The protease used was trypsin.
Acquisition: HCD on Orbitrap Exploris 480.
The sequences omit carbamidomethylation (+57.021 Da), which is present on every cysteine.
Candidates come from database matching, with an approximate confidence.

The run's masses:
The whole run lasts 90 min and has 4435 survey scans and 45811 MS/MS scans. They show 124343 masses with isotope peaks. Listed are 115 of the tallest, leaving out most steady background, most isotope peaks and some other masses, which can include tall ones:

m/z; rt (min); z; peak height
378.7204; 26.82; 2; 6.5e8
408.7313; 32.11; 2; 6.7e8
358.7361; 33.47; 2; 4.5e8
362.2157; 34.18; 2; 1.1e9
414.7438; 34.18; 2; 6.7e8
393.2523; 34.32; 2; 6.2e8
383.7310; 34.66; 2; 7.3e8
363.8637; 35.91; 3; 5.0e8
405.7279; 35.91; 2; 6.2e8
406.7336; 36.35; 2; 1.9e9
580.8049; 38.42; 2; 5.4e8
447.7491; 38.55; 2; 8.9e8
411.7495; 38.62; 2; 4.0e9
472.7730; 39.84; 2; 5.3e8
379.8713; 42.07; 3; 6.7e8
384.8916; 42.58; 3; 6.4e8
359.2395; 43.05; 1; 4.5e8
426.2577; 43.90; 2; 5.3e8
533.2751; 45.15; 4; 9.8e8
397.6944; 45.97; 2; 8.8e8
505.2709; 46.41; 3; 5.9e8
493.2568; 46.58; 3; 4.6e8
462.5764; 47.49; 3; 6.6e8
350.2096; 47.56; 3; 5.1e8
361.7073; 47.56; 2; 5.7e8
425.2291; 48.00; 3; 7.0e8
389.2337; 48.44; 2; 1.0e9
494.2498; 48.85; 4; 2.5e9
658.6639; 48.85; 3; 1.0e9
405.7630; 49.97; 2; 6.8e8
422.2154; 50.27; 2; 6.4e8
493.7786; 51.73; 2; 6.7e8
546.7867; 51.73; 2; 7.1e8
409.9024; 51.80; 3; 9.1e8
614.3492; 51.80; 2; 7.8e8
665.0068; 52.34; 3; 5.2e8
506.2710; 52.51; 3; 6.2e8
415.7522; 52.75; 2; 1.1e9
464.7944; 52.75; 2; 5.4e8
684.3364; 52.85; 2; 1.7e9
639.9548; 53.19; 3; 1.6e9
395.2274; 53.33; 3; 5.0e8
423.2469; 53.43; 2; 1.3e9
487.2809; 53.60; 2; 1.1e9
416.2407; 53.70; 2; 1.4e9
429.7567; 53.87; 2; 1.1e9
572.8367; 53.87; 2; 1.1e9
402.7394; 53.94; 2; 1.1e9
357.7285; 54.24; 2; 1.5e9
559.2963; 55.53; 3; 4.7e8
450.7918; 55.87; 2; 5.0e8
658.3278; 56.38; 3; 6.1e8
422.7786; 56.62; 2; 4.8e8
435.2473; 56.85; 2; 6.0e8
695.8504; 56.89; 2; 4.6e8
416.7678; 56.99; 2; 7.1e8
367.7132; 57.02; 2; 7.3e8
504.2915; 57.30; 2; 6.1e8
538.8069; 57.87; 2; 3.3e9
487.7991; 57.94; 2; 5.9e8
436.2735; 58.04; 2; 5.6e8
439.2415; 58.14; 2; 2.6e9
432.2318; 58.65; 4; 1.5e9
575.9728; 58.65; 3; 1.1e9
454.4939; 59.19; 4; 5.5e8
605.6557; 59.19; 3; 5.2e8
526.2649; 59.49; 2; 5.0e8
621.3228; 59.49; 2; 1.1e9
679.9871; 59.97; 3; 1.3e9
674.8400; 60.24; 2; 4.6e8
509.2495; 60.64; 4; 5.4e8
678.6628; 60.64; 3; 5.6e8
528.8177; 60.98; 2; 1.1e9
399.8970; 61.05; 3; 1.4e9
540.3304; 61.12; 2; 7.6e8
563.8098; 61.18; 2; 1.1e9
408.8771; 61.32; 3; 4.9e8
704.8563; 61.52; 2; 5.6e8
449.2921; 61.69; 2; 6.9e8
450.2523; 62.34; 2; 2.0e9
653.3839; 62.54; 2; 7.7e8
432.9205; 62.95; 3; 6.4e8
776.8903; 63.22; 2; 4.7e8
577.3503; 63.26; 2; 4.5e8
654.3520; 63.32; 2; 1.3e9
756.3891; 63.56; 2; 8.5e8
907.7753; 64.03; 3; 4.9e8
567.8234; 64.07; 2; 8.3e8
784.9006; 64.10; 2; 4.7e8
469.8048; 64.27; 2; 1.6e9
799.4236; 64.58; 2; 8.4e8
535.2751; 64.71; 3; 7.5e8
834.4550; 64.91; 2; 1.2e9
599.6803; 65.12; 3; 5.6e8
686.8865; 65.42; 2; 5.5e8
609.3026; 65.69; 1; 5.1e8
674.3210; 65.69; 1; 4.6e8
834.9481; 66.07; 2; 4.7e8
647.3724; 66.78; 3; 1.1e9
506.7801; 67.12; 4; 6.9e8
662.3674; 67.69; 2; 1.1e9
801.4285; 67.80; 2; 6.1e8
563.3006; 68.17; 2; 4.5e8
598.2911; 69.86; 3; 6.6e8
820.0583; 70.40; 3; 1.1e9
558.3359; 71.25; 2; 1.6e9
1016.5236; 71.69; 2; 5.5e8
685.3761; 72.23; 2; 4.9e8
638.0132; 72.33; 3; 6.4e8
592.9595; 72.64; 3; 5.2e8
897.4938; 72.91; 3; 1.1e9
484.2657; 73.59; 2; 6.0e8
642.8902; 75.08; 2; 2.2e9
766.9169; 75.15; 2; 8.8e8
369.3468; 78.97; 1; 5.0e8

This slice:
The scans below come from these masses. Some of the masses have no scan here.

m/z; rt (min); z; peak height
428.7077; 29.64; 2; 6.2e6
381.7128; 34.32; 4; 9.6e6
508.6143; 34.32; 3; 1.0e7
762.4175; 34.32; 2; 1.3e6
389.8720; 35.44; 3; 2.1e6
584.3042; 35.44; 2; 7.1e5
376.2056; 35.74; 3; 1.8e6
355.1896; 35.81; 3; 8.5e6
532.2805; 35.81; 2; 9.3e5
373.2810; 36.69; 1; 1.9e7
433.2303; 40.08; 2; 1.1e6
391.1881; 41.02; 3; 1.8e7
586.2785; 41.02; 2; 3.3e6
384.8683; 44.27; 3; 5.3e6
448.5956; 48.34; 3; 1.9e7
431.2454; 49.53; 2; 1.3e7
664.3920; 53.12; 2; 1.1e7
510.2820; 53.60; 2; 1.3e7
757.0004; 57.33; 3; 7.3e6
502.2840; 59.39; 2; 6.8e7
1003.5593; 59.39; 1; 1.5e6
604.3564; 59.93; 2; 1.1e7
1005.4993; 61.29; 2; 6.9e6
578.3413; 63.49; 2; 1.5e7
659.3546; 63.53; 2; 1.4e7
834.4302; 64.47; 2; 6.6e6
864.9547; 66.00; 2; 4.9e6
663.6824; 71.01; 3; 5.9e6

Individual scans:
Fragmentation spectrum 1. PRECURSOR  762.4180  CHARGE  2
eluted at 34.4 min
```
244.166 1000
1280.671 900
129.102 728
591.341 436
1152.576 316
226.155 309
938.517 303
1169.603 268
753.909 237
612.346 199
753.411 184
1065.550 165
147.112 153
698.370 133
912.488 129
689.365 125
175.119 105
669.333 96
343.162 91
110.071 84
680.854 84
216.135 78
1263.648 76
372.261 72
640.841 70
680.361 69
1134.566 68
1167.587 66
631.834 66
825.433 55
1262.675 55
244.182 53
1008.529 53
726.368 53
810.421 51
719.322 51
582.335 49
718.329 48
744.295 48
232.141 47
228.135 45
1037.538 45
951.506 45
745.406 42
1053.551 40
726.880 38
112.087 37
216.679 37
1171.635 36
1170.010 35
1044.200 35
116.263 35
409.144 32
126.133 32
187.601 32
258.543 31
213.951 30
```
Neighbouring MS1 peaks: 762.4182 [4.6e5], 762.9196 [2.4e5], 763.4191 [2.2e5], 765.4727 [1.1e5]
Assignment: LNDLRPNAGGGSKPK
Reliability: confident, 99%
Fragment matches: 244.166 -> y2; 1280.671 -> b13; 129.102 -> y1-H2O; 591.341 -> y12^2; 1152.576 -> b12; 226.155 -> y2-H2O; 753.909 -> parent-NH3^2; 612.346 -> b5; 753.411 -> parent-H2O^2; 1065.550 -> b11; 147.112 -> y1; 912.488 -> y10; 689.365 -> b14^2; 343.162 -> b3; 680.854 -> b14-NH3^2; 216.135 -> internal SK; 1263.648 -> b13-NH3; 372.261 -> y3; 640.841 -> b13^2; 680.361 -> b14-H2O^2; 1134.566 -> b12-H2O; 631.834 -> b13-H2O^2; 1008.529 -> b10; 582.335 -> y12-H2O^2; 228.135 -> b2; 951.506 -> b9; 112.087 -> immonium R-NH3

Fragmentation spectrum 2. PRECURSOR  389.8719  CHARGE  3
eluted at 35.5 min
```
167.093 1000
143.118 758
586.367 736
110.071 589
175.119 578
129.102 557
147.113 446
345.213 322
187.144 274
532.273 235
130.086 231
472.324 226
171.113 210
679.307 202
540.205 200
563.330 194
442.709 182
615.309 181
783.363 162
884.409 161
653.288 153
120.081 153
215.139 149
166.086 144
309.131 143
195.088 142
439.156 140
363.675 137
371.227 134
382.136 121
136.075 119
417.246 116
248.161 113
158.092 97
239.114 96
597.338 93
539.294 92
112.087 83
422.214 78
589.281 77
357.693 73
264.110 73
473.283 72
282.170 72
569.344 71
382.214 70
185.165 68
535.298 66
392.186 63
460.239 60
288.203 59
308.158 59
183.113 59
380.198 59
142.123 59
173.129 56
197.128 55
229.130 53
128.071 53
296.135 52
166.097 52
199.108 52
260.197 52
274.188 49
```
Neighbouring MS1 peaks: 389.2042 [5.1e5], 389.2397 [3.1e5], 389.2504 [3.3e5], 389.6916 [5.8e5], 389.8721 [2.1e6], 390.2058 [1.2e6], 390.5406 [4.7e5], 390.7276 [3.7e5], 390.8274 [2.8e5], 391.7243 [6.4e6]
Assignment: AVITGHEDPTK
Reliability: confident, 99%
Fragment matches: 143.118 -> a2; 110.071 -> immonium H; 129.102 -> y1-H2O; 147.113 -> y1; 345.213 -> y3; 130.086 -> y1-NH3; 171.113 -> b2; 442.709 -> y8^2; 783.363 -> y7; 884.409 -> y8; 439.156 -> internal GHED; 363.675 -> y6^2; 371.227 -> internal VITG; 382.136 -> internal HED; 248.161 -> y2; 589.281 -> y5; 392.186 -> y7^2; 460.239 -> y4; 296.135 -> internal TGH

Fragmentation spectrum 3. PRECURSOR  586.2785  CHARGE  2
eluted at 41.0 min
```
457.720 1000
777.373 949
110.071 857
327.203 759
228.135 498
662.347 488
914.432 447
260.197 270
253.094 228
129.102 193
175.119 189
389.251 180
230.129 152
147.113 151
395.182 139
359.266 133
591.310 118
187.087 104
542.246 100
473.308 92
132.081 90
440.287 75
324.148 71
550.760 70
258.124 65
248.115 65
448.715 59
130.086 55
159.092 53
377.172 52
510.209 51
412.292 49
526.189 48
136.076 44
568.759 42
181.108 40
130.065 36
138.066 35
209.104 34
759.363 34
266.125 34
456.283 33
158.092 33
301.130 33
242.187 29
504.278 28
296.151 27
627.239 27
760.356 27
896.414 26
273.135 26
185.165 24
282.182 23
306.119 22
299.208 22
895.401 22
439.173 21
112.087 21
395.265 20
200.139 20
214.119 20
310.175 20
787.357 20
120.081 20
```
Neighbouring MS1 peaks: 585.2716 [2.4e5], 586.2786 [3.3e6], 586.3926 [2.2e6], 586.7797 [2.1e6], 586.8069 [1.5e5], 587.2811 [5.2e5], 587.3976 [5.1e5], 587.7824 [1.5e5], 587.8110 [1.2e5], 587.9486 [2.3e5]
Assignment: AWHDASDTIR
Reliability: confident, 99%
Fragment matches: 457.720 -> y8^2; 777.373 -> y7; 110.071 -> immonium H; 662.347 -> y6; 914.432 -> y8; 253.094 -> internal HD; 175.119 -> y1; 389.251 -> y3; 230.129 -> a2; 395.182 -> b3; 591.310 -> y5; 542.246 -> y9-NH3^2; 324.148 -> internal WH; 550.760 -> y9^2; 258.124 -> b2; 448.715 -> y8-H2O^2; 159.092 -> immonium W; 377.172 -> b3-H2O; 510.209 -> b4; 759.363 -> y7-H2O; 158.092 -> y1-NH3; 504.278 -> y4; 296.151 -> internal WH-CO; 896.414 -> y8-H2O; 439.173 -> internal WHD; 112.087 -> immonium R-NH3

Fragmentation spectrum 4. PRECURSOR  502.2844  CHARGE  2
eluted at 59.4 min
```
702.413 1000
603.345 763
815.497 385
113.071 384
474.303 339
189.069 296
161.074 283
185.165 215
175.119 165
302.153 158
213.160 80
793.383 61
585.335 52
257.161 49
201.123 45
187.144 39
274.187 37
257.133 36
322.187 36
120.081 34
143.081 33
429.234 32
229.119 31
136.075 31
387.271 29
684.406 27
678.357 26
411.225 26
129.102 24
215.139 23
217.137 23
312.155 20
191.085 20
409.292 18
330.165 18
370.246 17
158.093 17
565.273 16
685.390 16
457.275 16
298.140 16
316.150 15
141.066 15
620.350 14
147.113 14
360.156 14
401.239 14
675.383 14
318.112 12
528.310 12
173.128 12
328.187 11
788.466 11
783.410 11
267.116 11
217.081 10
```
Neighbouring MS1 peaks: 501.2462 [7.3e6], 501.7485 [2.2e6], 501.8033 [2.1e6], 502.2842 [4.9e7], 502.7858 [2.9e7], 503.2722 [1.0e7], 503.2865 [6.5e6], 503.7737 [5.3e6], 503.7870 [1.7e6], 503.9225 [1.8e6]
Assignment: GMIVESLVR
Reliability: confident, 99%
Fragment matches: 702.413 -> y6; 603.345 -> y5; 815.497 -> y7; 474.303 -> y4; 189.069 -> b2; 161.074 -> a2; 185.165 -> internal IV-CO; 175.119 -> y1; 302.153 -> b3; 213.160 -> internal IV; 585.335 -> y5-H2O; 257.161 -> y2-NH3; 201.123 -> internal SL; 274.187 -> y2; 429.234 -> internal IVES; 229.119 -> internal VE; 387.271 -> y3; 684.406 -> y6-H2O; 312.155 -> internal ESL-H2O; 330.165 -> internal ESL; 370.246 -> y3-NH3; 158.093 -> y1-NH3; 685.390 -> y6-NH3; 457.275 -> y4-NH3; 298.140 -> internal VES-H2O; 316.150 -> internal VES; 173.128 -> internal SL-CO; 217.081 -> internal ES

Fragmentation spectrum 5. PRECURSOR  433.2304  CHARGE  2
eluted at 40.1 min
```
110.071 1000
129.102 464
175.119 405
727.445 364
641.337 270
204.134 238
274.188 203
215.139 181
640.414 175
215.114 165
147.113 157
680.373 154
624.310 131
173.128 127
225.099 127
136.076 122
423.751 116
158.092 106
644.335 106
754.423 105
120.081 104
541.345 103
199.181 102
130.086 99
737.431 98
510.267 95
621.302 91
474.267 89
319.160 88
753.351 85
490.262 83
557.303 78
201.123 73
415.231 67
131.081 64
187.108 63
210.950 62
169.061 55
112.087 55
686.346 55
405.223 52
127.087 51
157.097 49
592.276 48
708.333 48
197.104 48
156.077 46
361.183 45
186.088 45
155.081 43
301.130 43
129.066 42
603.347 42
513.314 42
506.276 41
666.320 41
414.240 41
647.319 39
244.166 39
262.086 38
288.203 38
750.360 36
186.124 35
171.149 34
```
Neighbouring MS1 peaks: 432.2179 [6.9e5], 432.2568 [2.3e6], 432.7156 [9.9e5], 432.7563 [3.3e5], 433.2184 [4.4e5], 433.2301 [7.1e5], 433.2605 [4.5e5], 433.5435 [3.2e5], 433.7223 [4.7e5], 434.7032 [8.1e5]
Assignment: no reliable match

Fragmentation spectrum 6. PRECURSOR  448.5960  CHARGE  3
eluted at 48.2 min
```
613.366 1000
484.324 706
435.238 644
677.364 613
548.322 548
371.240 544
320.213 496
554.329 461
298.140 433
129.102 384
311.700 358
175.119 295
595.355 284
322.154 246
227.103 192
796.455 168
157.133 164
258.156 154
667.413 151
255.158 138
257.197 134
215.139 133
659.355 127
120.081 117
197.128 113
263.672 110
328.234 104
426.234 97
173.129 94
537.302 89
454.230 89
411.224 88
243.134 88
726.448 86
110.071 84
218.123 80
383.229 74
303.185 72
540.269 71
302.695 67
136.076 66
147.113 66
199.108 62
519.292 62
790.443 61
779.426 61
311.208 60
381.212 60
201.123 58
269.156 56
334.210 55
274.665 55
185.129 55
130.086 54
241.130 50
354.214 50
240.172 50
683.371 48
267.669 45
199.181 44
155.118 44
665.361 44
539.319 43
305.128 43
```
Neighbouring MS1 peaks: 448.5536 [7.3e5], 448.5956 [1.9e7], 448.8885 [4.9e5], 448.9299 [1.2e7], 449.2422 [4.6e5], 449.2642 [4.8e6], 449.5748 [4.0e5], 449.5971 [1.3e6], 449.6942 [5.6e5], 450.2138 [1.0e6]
Assignment: KKPEAIEILM[+15.9949]R
Reliability: confident, 99%
Fragment matches: 613.366 -> y5-CH4SO; 484.324 -> y4-CH4SO; 435.238 -> y3; 677.364 -> y5; 548.322 -> y4; 371.240 -> y3-CH4SO; 554.329 -> b5; 298.140 -> internal PEA; 129.102 -> b2^2; 175.119 -> y1; 322.154 -> y2; 796.455 -> b7; 258.156 -> y2-CH4SO; 667.413 -> b6; 257.197 -> b2; 659.355 -> y5-H2O; 426.234 -> internal KPEA; 537.302 -> b5-NH3; 411.224 -> internal PEAI; 726.448 -> y6-CH4SO; 218.123 -> y3^2; 540.269 -> internal PEAIE; 790.443 -> y6; 779.426 -> b7-NH3; 269.156 -> b5-NH3^2; 334.210 -> b6^2; 274.665 -> y4^2; 240.172 -> b2-NH3; 305.128 -> y2-NH3

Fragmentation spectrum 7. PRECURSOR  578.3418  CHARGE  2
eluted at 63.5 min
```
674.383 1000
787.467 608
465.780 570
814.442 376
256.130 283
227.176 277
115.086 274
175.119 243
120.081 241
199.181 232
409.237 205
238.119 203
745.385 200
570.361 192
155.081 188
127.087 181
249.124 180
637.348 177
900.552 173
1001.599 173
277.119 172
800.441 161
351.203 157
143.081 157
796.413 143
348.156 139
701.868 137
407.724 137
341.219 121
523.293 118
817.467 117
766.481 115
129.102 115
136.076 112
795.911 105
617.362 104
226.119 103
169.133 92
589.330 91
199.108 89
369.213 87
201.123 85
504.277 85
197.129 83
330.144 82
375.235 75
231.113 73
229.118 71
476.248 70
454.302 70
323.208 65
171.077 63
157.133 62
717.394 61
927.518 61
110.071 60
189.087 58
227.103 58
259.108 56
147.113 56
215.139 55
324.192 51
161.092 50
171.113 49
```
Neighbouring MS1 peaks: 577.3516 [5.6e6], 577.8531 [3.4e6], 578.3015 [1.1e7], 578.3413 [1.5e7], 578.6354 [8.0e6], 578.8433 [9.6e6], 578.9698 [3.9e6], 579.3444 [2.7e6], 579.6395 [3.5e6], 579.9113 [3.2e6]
Assignment: GPTLIGIELSR
Reliability: confident, 99%
Fragment matches: 674.383 -> y6; 787.467 -> y7; 256.130 -> b3; 175.119 -> y1; 238.119 -> b3-H2O; 155.081 -> b2; 127.087 -> a2; 900.552 -> y8; 1001.599 -> y9; 351.203 -> b4-H2O; 341.219 -> a4; 617.362 -> y5; 369.213 -> b4; 504.277 -> y4; 375.235 -> y3

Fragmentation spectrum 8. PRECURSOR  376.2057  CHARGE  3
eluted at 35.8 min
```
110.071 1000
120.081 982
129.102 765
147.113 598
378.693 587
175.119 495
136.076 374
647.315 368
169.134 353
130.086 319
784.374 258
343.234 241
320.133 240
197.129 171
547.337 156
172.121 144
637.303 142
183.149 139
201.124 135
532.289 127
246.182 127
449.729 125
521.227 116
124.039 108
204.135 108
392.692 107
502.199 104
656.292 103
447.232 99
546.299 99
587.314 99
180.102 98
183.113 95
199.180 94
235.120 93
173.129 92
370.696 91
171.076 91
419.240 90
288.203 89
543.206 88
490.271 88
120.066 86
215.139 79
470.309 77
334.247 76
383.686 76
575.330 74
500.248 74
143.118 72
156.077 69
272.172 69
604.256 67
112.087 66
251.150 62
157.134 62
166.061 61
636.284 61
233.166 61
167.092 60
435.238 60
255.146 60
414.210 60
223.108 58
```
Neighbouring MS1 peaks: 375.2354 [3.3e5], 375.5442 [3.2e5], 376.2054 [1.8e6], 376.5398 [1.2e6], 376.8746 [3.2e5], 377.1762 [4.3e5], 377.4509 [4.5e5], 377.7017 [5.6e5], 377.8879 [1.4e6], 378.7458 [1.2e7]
Assignment: FLRDDHPVK
Reliability: confident, 99%
Fragment matches: 110.071 -> immonium H; 120.081 -> immonium F; 129.102 -> y1-H2O; 147.113 -> y1; 647.315 -> b5; 130.086 -> y1-NH3; 784.374 -> b6; 343.234 -> y3; 172.121 -> y3^2; 532.289 -> b4; 246.182 -> y2; 392.692 -> b6^2; 490.271 -> y8^2; 383.686 -> b6-H2O^2; 500.248 -> internal LRDD; 112.087 -> immonium R-NH3; 233.166 -> a2

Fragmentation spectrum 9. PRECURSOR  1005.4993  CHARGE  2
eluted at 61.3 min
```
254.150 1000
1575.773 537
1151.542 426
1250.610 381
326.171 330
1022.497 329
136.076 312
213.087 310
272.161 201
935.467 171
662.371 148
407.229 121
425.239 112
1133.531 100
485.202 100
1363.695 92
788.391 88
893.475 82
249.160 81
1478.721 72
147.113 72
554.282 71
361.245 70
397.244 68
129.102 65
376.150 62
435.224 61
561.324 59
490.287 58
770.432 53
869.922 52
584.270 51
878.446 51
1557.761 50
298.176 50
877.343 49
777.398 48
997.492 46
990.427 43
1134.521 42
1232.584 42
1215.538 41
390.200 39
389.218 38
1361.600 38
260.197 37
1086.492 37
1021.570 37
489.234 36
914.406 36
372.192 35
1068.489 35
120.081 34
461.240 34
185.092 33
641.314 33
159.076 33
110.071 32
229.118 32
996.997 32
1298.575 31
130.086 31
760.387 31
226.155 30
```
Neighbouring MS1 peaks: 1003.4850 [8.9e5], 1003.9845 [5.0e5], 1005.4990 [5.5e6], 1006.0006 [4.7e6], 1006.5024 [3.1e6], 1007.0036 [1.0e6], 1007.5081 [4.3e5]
Assignment: GTLYPDIVESGTDTAETIK
Reliability: confident, 99%
Fragment matches: 254.150 -> b3-H2O; 1575.773 -> y15; 1151.542 -> y11; 1250.610 -> y12; 326.171 -> internal PDI; 1022.497 -> y10; 136.076 -> immonium Y; 213.087 -> internal PD; 272.161 -> b3; 935.467 -> y9; 662.371 -> y6; 407.229 -> a4; 425.239 -> internal PDIV; 1133.531 -> y11-H2O; 1363.695 -> y13; 788.391 -> y15^2; 1478.721 -> y14; 147.113 -> y1; 554.282 -> internal PDIVE; 361.245 -> y3; 129.102 -> y1-H2O; 376.150 -> internal YPD; 435.224 -> b4; 561.324 -> y5; 490.287 -> y4; 869.922 -> y16^2; 878.446 -> y8; 1557.761 -> y15-H2O; 777.398 -> y7; 1134.521 -> y11-NH3; 260.197 -> y2; 489.234 -> internal LYPD; 185.092 -> internal PD-CO; 641.314 -> internal PDIVES; 159.076 -> b2; 229.118 -> internal DI; 130.086 -> y1-NH3; 760.387 -> b7

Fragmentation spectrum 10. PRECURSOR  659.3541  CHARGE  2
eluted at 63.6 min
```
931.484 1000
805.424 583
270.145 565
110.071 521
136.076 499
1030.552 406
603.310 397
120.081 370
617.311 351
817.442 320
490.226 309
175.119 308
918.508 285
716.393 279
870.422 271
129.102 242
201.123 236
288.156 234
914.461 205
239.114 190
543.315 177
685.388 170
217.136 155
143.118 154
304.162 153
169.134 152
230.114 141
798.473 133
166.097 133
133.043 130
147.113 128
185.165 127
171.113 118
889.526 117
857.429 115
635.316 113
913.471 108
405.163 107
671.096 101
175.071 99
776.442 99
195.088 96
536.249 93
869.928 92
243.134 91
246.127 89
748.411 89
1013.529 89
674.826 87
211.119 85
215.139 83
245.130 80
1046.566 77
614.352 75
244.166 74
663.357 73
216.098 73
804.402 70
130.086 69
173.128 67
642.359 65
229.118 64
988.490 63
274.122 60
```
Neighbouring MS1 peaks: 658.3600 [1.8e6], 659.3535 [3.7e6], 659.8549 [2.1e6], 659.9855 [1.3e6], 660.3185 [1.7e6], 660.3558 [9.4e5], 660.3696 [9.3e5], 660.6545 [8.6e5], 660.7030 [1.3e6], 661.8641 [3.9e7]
Assignment: SSLVNTLLGEER
Reliability: confident, 99%
Fragment matches: 931.484 -> y8; 270.145 -> b3-H2O; 1030.552 -> y9; 603.310 -> y5; 817.442 -> y7; 490.226 -> y4; 175.119 -> y1; 716.393 -> y6; 288.156 -> b3; 914.461 -> y8-NH3; 304.162 -> y2; 913.471 -> y8-H2O; 175.071 -> b2; 1013.529 -> y9-NH3
Probable second peptide in the scan: LMCLIAAPEGIK (2+, m/z 658.36): 147.113 -> y1; 245.130 -> b2; 405.163 -> b3; 543.315 -> y5; 614.352 -> y6; 685.388 -> y7; 798.473 -> y8

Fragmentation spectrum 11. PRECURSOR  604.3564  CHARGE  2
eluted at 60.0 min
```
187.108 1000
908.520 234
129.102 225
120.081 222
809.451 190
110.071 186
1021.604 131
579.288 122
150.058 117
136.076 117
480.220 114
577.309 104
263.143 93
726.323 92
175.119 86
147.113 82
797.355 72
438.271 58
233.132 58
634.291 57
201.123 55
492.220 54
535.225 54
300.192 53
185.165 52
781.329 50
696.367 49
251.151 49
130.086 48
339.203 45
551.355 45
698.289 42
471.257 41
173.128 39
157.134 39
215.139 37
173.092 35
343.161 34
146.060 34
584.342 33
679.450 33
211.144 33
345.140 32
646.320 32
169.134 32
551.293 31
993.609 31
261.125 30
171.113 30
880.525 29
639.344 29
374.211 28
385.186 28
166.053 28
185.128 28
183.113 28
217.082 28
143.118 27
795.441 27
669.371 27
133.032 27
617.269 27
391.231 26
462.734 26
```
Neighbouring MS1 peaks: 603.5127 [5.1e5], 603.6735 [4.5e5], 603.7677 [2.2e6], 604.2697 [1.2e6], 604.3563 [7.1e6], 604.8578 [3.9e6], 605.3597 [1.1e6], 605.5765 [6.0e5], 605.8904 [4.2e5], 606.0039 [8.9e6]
Assignment: LGGDKPAGLVLPA
Reliability: confident, 99%
Fragment matches: 187.108 -> y2; 908.520 -> b10; 809.451 -> b9; 1021.604 -> b11; 438.271 -> internal PAGLV; 300.192 -> y3; 696.367 -> b8; 339.203 -> internal PAGL; 551.355 -> internal PAGLVL; 471.257 -> b5; 343.161 -> b4; 993.609 -> a11; 171.113 -> b2; 880.525 -> a10; 639.344 -> b7; 143.118 -> a2

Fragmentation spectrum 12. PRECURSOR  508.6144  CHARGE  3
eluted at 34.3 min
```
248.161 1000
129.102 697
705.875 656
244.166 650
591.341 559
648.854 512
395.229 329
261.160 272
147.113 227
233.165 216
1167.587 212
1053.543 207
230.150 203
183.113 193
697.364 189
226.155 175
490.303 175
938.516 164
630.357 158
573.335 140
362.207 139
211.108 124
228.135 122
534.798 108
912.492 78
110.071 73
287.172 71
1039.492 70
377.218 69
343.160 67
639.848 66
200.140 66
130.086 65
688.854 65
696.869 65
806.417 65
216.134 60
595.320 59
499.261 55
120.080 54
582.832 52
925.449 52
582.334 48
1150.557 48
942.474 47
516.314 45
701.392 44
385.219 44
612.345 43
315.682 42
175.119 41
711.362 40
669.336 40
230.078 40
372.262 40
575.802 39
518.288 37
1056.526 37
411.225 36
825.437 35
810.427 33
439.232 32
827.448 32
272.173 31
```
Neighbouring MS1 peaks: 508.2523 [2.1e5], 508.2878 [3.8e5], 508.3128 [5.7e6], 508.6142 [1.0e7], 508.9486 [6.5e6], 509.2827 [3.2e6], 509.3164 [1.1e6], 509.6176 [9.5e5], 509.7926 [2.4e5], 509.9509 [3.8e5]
The same neutral mass as scan 1, at another charge and at about the same time. Recurring here: scan 1's b2, b3, b5, y1, y2, y3, y10 and y12^2.
Assignment: LNDLRPNAGGGSKPK
Reliability: confident, 99%
Fragment matches: 129.102 -> y1-H2O; 705.875 -> y14^2; 244.166 -> y2; 591.341 -> y12^2; 648.854 -> y13^2; 147.113 -> y1; 230.150 -> y4^2; 697.364 -> y14-NH3^2; 226.155 -> y2-H2O; 630.357 -> y7; 573.335 -> y6; 211.108 -> b2-NH3; 228.135 -> b2; 534.798 -> y11^2; 912.492 -> y10; 287.172 -> y6^2; 343.160 -> b3; 639.848 -> y13-H2O^2; 200.140 -> a2; 130.086 -> y1-NH3; 696.869 -> y14-H2O^2; 806.417 -> b7-NH3; 216.134 -> internal SK; 595.320 -> b5-NH3; 499.261 -> internal NDLR; 582.832 -> y12-NH3^2; 582.334 -> y12-H2O^2; 516.314 -> y5; 701.392 -> y8; 385.219 -> internal DLR; 612.345 -> b5; 315.682 -> y7^2; 230.078 -> internal ND; 372.262 -> y3; 439.232 -> b8-NH3^2

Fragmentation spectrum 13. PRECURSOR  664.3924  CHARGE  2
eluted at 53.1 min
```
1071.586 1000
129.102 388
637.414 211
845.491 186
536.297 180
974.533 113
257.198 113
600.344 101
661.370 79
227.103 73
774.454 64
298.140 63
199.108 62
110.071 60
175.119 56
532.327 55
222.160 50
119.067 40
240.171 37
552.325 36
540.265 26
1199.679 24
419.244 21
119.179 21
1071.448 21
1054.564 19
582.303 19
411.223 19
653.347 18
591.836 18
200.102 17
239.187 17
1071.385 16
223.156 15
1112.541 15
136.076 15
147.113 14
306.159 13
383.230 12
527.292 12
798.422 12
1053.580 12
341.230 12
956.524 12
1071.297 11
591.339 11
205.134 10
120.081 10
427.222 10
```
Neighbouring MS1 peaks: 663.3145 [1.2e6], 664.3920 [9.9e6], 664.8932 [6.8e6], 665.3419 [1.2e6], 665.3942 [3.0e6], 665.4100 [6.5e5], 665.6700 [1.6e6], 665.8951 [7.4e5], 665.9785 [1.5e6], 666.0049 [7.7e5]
Compared with scan 6, this peptide measures about 16.00 Da lighter. Recurring here: scan 6's b2 and y1. Moved by the same mass: scan 6's y2 to 306.159, y3 to 419.244, y4 to 532.327, y5 to 661.370, y6 to 774.454.
Assignment: KKPEAIEILMR
Reliability: confident, 99%
Fragment matches: 1071.586 -> y9; 845.491 -> y7; 536.297 -> y9^2; 974.533 -> y8; 257.198 -> b2; 600.344 -> y10^2; 661.370 -> y5; 227.103 -> internal PE; 774.454 -> y6; 298.140 -> internal PEA; 199.108 -> internal PE-CO; 175.119 -> y1; 532.327 -> y4; 240.171 -> b2-NH3; 540.265 -> internal PEAIE; 1199.679 -> y10; 419.244 -> y3; 1054.564 -> y9-NH3; 411.223 -> internal PEAI; 653.347 -> internal PEAIEI; 591.836 -> y10-NH3^2; 239.187 -> b2-H2O; 306.159 -> y2; 527.292 -> y9-H2O^2; 1053.580 -> y9-H2O; 956.524 -> y8-H2O; 591.339 -> y10-H2O^2

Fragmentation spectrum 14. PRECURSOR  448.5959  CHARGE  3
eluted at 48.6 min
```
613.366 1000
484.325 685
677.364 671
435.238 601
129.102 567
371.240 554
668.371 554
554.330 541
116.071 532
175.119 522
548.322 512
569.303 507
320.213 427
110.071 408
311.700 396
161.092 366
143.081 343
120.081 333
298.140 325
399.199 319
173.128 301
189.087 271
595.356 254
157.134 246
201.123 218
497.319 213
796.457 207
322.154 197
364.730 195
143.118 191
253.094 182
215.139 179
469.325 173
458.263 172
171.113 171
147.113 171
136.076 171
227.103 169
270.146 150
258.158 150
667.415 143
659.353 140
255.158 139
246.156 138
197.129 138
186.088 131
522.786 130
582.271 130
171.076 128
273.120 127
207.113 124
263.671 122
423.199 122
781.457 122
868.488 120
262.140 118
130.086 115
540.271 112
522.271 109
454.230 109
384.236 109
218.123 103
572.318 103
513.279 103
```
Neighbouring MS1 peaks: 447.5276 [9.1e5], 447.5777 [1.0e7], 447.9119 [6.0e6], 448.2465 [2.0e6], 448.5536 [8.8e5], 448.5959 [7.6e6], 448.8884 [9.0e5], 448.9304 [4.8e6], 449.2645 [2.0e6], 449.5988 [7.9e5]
The same precursor as scan 6 and at about the same time. Shared peaks include scan 6's b6, b7, y1, y2, y3, y3^2, y4 and y5.
Assignment: KKPEAIEILM[+15.9949]R
Reliability: confident, 99%
Fragment matches: 613.366 -> y5-CH4SO; 484.325 -> y4-CH4SO; 677.364 -> y5; 435.238 -> y3; 129.102 -> b2^2; 371.240 -> y3-CH4SO; 554.330 -> b5; 175.119 -> y1; 548.322 -> y4; 298.140 -> internal PEA; 796.457 -> b7; 322.154 -> y2; 258.158 -> y2-CH4SO; 667.415 -> b6; 659.353 -> y5-H2O; 218.123 -> y3^2
Probable second peptide in the scan: STVANSIVGLHDK (3+, m/z 447.58): 147.113 -> y1; 189.087 -> b2; 262.140 -> y2; 399.199 -> y3; 569.303 -> y5; 668.371 -> y6; 781.457 -> y7; 868.488 -> y8

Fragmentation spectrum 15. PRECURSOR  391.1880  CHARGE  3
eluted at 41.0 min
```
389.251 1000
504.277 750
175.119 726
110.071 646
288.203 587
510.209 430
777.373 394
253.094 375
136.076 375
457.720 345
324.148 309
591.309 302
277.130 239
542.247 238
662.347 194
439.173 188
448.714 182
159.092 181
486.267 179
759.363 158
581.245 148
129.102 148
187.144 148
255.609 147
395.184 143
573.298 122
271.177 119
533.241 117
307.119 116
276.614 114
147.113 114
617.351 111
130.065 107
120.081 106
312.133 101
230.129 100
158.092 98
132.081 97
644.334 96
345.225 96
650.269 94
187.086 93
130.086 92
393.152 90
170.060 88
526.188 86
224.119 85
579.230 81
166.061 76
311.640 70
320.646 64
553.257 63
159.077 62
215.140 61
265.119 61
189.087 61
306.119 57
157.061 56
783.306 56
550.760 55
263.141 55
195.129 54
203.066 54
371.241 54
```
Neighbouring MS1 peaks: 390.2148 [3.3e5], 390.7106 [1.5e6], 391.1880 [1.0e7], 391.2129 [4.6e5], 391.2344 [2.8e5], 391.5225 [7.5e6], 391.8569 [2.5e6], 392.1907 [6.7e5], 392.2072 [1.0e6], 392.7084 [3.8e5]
Same neutral mass as scan 3, in a different charge state and at about the same time. Recurring here: that scan's y1, y3, y4, y5, y6, y7, y8^2 and y9^2.
Assignment: AWHDASDTIR
Reliability: confident, 99%
Fragment matches: 389.251 -> y3; 504.277 -> y4; 175.119 -> y1; 110.071 -> immonium H; 288.203 -> y2; 510.209 -> b4; 777.373 -> y7; 253.094 -> internal HD; 457.720 -> y8^2; 324.148 -> internal WH; 591.309 -> y5; 542.247 -> y9-NH3^2; 662.347 -> y6; 439.173 -> internal WHD; 448.714 -> y8-H2O^2; 159.092 -> immonium W; 486.267 -> y4-H2O; 759.363 -> y7-H2O; 581.245 -> b5; 187.144 -> internal TI-CO; 255.609 -> b4^2; 395.184 -> b3; 573.298 -> y5-H2O; 271.177 -> y2-NH3; 230.129 -> a2; 158.092 -> y1-NH3; 644.334 -> y6-H2O; 650.269 -> b6-H2O; 159.077 -> internal AS; 215.140 -> internal TI; 189.087 -> b3-H2O^2; 783.306 -> b7; 550.760 -> y9^2; 195.129 -> y3^2; 203.066 -> internal SD; 371.241 -> y3-H2O

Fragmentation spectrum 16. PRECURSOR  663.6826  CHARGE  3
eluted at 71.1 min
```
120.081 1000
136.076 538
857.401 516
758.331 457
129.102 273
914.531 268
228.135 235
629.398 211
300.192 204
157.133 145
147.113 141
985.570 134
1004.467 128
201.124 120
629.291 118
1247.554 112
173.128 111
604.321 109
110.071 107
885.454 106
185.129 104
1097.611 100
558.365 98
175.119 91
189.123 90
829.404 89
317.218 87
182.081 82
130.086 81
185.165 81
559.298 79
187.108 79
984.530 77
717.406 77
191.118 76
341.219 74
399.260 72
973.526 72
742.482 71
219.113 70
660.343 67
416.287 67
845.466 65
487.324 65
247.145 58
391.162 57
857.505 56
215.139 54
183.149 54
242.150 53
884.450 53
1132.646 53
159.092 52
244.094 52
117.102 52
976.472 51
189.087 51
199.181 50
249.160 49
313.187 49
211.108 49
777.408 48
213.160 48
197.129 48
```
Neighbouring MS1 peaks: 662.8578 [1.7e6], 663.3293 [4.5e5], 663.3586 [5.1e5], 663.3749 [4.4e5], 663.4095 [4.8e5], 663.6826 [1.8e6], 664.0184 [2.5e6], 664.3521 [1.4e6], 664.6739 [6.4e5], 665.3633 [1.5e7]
Assignment: REEVDEVFAGDIAAAVGLK
Reliability: confident, 99%
Fragment matches: 120.081 -> immonium F; 857.401 -> b7; 758.331 -> b6; 129.102 -> y1-H2O; 914.531 -> y10; 228.135 -> internal AVG; 629.398 -> y7; 300.192 -> y3-NH3; 157.133 -> internal IA-CO; 147.113 -> y1; 985.570 -> y11; 1004.467 -> b8; 629.291 -> b5; 1247.554 -> b11; 185.129 -> internal IA; 558.365 -> y6; 829.404 -> a7; 317.218 -> y3; 130.086 -> y1-NH3; 191.118 -> internal FA-CO; 341.219 -> internal AVGL; 399.260 -> y4-NH3; 742.482 -> y8; 219.113 -> internal FA; 416.287 -> y4; 487.324 -> y5; 247.145 -> internal VF; 391.162 -> internal FAGD; 857.505 -> y9; 242.150 -> internal AAV; 1132.646 -> y12; 244.094 -> internal AGD; 976.472 -> a8; 313.187 -> internal AAAV

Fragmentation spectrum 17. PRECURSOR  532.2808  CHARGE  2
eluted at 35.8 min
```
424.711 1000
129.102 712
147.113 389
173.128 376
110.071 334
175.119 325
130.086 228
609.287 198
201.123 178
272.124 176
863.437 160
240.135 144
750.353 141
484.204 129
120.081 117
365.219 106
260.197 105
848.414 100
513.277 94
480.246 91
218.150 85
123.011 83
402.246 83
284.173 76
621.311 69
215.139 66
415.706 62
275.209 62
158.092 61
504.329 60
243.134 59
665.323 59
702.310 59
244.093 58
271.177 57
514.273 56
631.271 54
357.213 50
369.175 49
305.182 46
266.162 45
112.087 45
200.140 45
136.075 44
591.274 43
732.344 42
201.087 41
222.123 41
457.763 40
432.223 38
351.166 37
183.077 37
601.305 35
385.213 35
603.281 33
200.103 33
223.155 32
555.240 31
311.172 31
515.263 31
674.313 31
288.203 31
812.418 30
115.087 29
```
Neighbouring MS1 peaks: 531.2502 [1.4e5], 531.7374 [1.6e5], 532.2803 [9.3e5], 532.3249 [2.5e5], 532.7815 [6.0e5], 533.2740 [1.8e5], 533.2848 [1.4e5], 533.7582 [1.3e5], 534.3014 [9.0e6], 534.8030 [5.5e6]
Assignment: SLLEEAHHK
Reliability: confident, 98%
Fragment matches: 129.102 -> y1-H2O; 147.113 -> y1; 173.128 -> a2; 110.071 -> immonium H; 130.086 -> y1-NH3; 201.123 -> b2; 863.437 -> y7; 750.353 -> y6; 480.246 -> y8-NH3^2; 284.173 -> y2; 621.311 -> y5; 266.162 -> y2-H2O; 732.344 -> y6-H2O; 432.223 -> y7^2

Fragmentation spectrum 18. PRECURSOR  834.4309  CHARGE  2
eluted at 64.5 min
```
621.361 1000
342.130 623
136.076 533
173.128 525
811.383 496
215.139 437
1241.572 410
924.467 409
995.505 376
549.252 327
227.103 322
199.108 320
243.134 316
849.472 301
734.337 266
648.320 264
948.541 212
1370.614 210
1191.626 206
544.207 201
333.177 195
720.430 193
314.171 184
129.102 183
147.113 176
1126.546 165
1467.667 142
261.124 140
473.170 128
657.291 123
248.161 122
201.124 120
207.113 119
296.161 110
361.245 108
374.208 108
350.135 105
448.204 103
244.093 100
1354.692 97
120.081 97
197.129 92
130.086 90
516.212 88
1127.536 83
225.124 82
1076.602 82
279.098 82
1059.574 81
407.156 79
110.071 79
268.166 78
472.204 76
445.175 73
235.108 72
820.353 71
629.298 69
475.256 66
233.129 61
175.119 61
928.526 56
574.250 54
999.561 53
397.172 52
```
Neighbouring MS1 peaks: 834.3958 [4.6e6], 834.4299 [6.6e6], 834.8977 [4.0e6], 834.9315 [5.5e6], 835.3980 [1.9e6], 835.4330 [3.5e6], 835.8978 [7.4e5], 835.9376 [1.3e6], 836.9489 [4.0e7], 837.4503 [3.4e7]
Assignment: ELAYDQVEVPYLTK
Reliability: confident, 99%
Fragment matches: 621.361 -> y5; 136.076 -> immonium Y; 215.139 -> a2; 243.134 -> b2; 849.472 -> y7; 948.541 -> y8; 1191.626 -> y10; 720.430 -> y6; 314.171 -> b3; 129.102 -> y1-H2O; 147.113 -> y1; 1126.546 -> b10-H2O; 248.161 -> y2; 296.161 -> b3-H2O; 361.245 -> y3; 374.208 -> internal PYL; 350.135 -> internal AYD; 1354.692 -> y11; 130.086 -> y1-NH3; 1127.536 -> b10-NH3; 225.124 -> b2-H2O; 1076.602 -> y9; 1059.574 -> y9-NH3; 407.156 -> internal YDQ; 472.204 -> internal DQVE; 475.256 -> internal PYLT; 574.250 -> b5-H2O
Probable second peptide in the scan: SLPEDMALYVTDGEK (2+, m/z 834.40): 201.124 -> b2; 333.177 -> y3; 448.204 -> y4; 549.252 -> y5; 648.320 -> y6; 811.383 -> y7; 924.467 -> y8; 995.505 -> y9; 1241.572 -> y11; 1370.614 -> y12; 1467.667 -> y13

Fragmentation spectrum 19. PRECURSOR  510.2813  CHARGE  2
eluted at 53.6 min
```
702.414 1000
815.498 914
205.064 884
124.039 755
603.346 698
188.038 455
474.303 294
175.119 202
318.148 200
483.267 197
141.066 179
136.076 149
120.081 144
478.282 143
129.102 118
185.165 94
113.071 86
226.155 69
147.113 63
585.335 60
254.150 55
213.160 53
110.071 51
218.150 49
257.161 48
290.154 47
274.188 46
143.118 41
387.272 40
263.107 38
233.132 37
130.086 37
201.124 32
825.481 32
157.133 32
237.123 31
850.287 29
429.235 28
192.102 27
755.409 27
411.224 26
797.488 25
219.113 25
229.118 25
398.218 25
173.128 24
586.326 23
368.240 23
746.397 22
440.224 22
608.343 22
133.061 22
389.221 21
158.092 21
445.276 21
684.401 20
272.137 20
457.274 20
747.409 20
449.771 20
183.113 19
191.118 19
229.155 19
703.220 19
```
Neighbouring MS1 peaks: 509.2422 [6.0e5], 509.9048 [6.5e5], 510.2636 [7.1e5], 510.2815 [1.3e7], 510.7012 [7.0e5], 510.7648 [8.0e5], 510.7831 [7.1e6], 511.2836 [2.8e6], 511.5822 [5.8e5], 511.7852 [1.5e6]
Against scan 4, this peptide measures about 15.99 Da heavier. Recurring here: scan 4's y1, y2, y3, y4, y5, y6 and y7. Shifted by that mass: scan 4's b2 to 205.064, b3 to 318.148.
Assignment: GM[+15.9949]IVESLVR
Reliability: confident, 99%
Fragment matches: 702.414 -> y6; 815.498 -> y7; 205.064 -> b2; 603.346 -> y5; 474.303 -> y4; 175.119 -> y1; 318.148 -> b3; 141.066 -> b2-CH4SO; 478.282 -> parent-CH4SO^2; 185.165 -> internal IV-CO; 585.335 -> y5-H2O; 254.150 -> b3-CH4SO; 213.160 -> internal IV; 257.161 -> y2-NH3; 290.154 -> a3; 274.188 -> y2; 387.272 -> y3; 201.124 -> internal SL; 429.235 -> internal IVES; 797.488 -> y7-H2O; 229.118 -> internal VE; 173.128 -> internal SL-CO; 158.092 -> y1-NH3; 684.401 -> y6-H2O; 457.274 -> y4-NH3; 183.113 -> internal SL-H2O

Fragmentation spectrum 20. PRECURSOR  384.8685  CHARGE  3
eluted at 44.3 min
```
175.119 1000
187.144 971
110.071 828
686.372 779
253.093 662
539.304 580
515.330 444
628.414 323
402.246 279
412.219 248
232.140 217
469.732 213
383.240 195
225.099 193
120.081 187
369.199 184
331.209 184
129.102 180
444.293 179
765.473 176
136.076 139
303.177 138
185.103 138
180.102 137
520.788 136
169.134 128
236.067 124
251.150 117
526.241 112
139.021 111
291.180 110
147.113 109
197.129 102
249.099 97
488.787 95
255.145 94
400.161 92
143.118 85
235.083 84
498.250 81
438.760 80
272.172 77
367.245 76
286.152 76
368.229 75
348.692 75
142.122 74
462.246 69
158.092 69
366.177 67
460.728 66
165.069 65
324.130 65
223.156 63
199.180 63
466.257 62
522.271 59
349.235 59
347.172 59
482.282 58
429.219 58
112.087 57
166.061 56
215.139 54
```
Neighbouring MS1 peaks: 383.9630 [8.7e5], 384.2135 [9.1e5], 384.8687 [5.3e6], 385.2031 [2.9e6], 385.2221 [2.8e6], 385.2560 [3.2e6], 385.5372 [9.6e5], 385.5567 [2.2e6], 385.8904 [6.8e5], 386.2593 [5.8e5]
Assignment: TIDHFGLHGR
Reliability: confident, 99%
Fragment matches: 175.119 -> y1; 187.144 -> a2; 110.071 -> immonium H; 686.372 -> y6; 253.093 -> internal DH; 539.304 -> y5; 412.219 -> y7^2; 232.140 -> y2; 469.732 -> y8^2; 225.099 -> internal DH-CO; 120.081 -> immonium F; 369.199 -> y3; 185.103 -> y3^2; 251.150 -> internal LH; 197.129 -> b2-H2O; 400.161 -> internal DHF; 158.092 -> y1-NH3; 366.177 -> internal IDH; 460.728 -> y8-H2O^2; 223.156 -> internal LH-CO; 482.282 -> y4; 112.087 -> immonium R-NH3; 215.139 -> b2

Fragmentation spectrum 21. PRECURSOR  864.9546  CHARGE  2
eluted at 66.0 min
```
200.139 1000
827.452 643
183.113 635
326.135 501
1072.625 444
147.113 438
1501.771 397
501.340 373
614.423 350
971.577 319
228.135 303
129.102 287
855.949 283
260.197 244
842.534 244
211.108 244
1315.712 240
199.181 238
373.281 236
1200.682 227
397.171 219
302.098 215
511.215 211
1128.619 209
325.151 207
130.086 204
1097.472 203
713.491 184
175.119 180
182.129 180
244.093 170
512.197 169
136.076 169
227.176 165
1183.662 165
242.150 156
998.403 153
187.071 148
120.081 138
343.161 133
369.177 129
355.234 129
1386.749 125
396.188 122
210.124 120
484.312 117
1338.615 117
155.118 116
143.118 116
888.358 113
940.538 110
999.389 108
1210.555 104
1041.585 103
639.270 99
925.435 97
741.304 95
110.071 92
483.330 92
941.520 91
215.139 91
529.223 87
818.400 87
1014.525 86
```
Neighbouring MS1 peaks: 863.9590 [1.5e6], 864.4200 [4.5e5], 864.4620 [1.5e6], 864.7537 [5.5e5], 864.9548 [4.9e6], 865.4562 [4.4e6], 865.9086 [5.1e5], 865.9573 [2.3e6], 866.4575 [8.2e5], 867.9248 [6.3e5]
Assignment: QVDADQTEEVIQLIK
Reliability: confident, 99%
Fragment matches: 200.139 -> a2; 326.135 -> b3-NH3; 1072.625 -> y9; 147.113 -> y1; 1501.771 -> y13; 501.340 -> y4; 614.423 -> y5; 971.577 -> y8; 228.135 -> b2; 129.102 -> y1-H2O; 855.949 -> parent-H2O^2; 260.197 -> y2; 842.534 -> y7; 211.108 -> b2-NH3; 1315.712 -> y11; 199.181 -> internal LI-CO; 373.281 -> y3; 1200.682 -> y10; 397.171 -> b4-NH3; 302.098 -> internal DAD; 511.215 -> b5-H2O; 325.151 -> b3-H2O; 130.086 -> y1-NH3; 1097.472 -> b10-H2O; 713.491 -> y6; 244.093 -> internal DQ; 512.197 -> b5-NH3; 227.176 -> internal LI; 1183.662 -> y10-NH3; 242.150 -> internal IQ; 998.403 -> b9-H2O; 187.071 -> internal DA; 343.161 -> b3; 355.234 -> internal IQL; 1386.749 -> y12; 396.188 -> b4-H2O; 210.124 -> b2-H2O; 484.312 -> y4-NH3; 1338.615 -> b12-H2O; 999.389 -> b9-NH3; 1210.555 -> b11-H2O; 639.270 -> b6-H2O; 741.304 -> b7-NH3; 483.330 -> y4-H2O; 529.223 -> b5

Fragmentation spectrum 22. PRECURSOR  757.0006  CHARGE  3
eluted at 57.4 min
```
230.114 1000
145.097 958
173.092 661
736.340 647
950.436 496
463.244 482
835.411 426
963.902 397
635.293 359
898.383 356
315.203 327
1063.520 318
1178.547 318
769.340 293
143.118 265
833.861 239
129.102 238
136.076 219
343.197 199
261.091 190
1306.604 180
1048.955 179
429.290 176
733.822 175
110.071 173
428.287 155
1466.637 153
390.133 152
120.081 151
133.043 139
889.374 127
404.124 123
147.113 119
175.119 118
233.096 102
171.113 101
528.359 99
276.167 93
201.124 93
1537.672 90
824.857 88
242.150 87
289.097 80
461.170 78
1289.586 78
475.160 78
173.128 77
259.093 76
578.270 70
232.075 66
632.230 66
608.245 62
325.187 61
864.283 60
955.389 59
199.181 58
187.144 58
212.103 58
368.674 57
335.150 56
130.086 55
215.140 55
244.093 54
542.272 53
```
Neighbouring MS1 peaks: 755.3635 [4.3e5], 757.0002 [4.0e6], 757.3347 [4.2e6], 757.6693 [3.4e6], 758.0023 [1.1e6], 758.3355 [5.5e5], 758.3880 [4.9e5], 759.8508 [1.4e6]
Assignment: TAGLMEEACQDLDVTGDCRK
Reliability: confident, 99%
Fragment matches: 230.114 -> b3; 145.097 -> a2; 173.092 -> b2; 736.340 -> y6; 950.436 -> y8; 463.244 -> y3; 835.411 -> y7; 963.902 -> y16^2; 635.293 -> y5; 898.383 -> y15^2; 315.203 -> a4; 1063.520 -> y9; 1178.547 -> y10; 769.340 -> y13^2; 143.118 -> internal GL-CO; 833.861 -> y14^2; 129.102 -> y1-H2O; 343.197 -> b4; 261.091 -> internal ME; 1306.604 -> y11; 1048.955 -> y18^2; 733.822 -> y12^2; 1466.637 -> y12; 390.133 -> internal MEE; 133.043 -> immonium C(cam); 889.374 -> y15-H2O^2; 404.124 -> internal CQD; 147.113 -> y1; 233.096 -> internal ME-CO; 171.113 -> internal GL; 201.124 -> internal VT; 1537.672 -> y13; 824.857 -> y14-H2O^2; 242.150 -> internal AGL; 289.097 -> internal CQ; 461.170 -> internal MEEA; 1289.586 -> y11-NH3; 475.160 -> internal ACQD; 173.128 -> internal VT-CO; 259.093 -> internal EE; 578.270 -> y4; 232.075 -> internal AC; 325.187 -> b4-H2O; 955.389 -> y16-NH3^2; 212.103 -> b3-H2O; 368.674 -> y6^2; 130.086 -> y1-NH3; 244.093 -> internal QD

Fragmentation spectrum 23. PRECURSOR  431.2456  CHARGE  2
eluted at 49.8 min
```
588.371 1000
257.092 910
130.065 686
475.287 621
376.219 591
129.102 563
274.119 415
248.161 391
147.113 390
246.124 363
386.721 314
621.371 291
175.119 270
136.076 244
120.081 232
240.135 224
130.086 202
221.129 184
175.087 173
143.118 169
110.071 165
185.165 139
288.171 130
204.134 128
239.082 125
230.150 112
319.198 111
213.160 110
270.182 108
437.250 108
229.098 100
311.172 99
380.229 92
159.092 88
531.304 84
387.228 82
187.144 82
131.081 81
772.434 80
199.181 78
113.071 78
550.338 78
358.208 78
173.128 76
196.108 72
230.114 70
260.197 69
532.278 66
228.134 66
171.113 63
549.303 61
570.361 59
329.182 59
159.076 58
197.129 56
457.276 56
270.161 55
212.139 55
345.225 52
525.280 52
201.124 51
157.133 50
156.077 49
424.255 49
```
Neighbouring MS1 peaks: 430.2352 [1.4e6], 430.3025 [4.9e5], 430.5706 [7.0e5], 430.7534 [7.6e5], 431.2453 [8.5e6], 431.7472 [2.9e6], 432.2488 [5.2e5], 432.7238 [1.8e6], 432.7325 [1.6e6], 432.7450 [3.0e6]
Assignment: unknown

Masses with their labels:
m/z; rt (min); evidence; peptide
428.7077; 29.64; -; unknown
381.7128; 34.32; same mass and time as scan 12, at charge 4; LNDLRPNAGGGSKPK
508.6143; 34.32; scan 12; LNDLRPNAGGGSKPK
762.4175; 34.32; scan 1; LNDLRPNAGGGSKPK
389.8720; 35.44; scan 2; AVITGHEDPTK
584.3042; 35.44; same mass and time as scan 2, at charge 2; AVITGHEDPTK
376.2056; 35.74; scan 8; FLRDDHPVK
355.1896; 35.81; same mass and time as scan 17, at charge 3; SLLEEAHHK
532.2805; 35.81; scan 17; SLLEEAHHK
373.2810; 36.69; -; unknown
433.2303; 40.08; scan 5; unknown
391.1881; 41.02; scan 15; AWHDASDTIR
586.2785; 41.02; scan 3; AWHDASDTIR
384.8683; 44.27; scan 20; TIDHFGLHGR
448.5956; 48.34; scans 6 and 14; KKPEAIEILM[+15.9949]R
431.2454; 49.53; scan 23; unknown
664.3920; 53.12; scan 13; KKPEAIEILMR
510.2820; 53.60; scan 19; GM[+15.9949]IVESLVR
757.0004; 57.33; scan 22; TAGLMEEACQDLDVTGDCRK
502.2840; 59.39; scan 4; GMIVESLVR
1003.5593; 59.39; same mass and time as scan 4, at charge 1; GMIVESLVR
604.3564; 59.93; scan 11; LGGDKPAGLVLPA
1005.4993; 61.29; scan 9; GTLYPDIVESGTDTAETIK
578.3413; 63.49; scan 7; GPTLIGIELSR
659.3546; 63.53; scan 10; SSLVNTLLGEER
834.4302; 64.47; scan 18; ELAYDQVEVPYLTK
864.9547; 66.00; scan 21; QVDADQTEEVIQLIK
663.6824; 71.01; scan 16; REEVDEVFAGDIAAAVGLK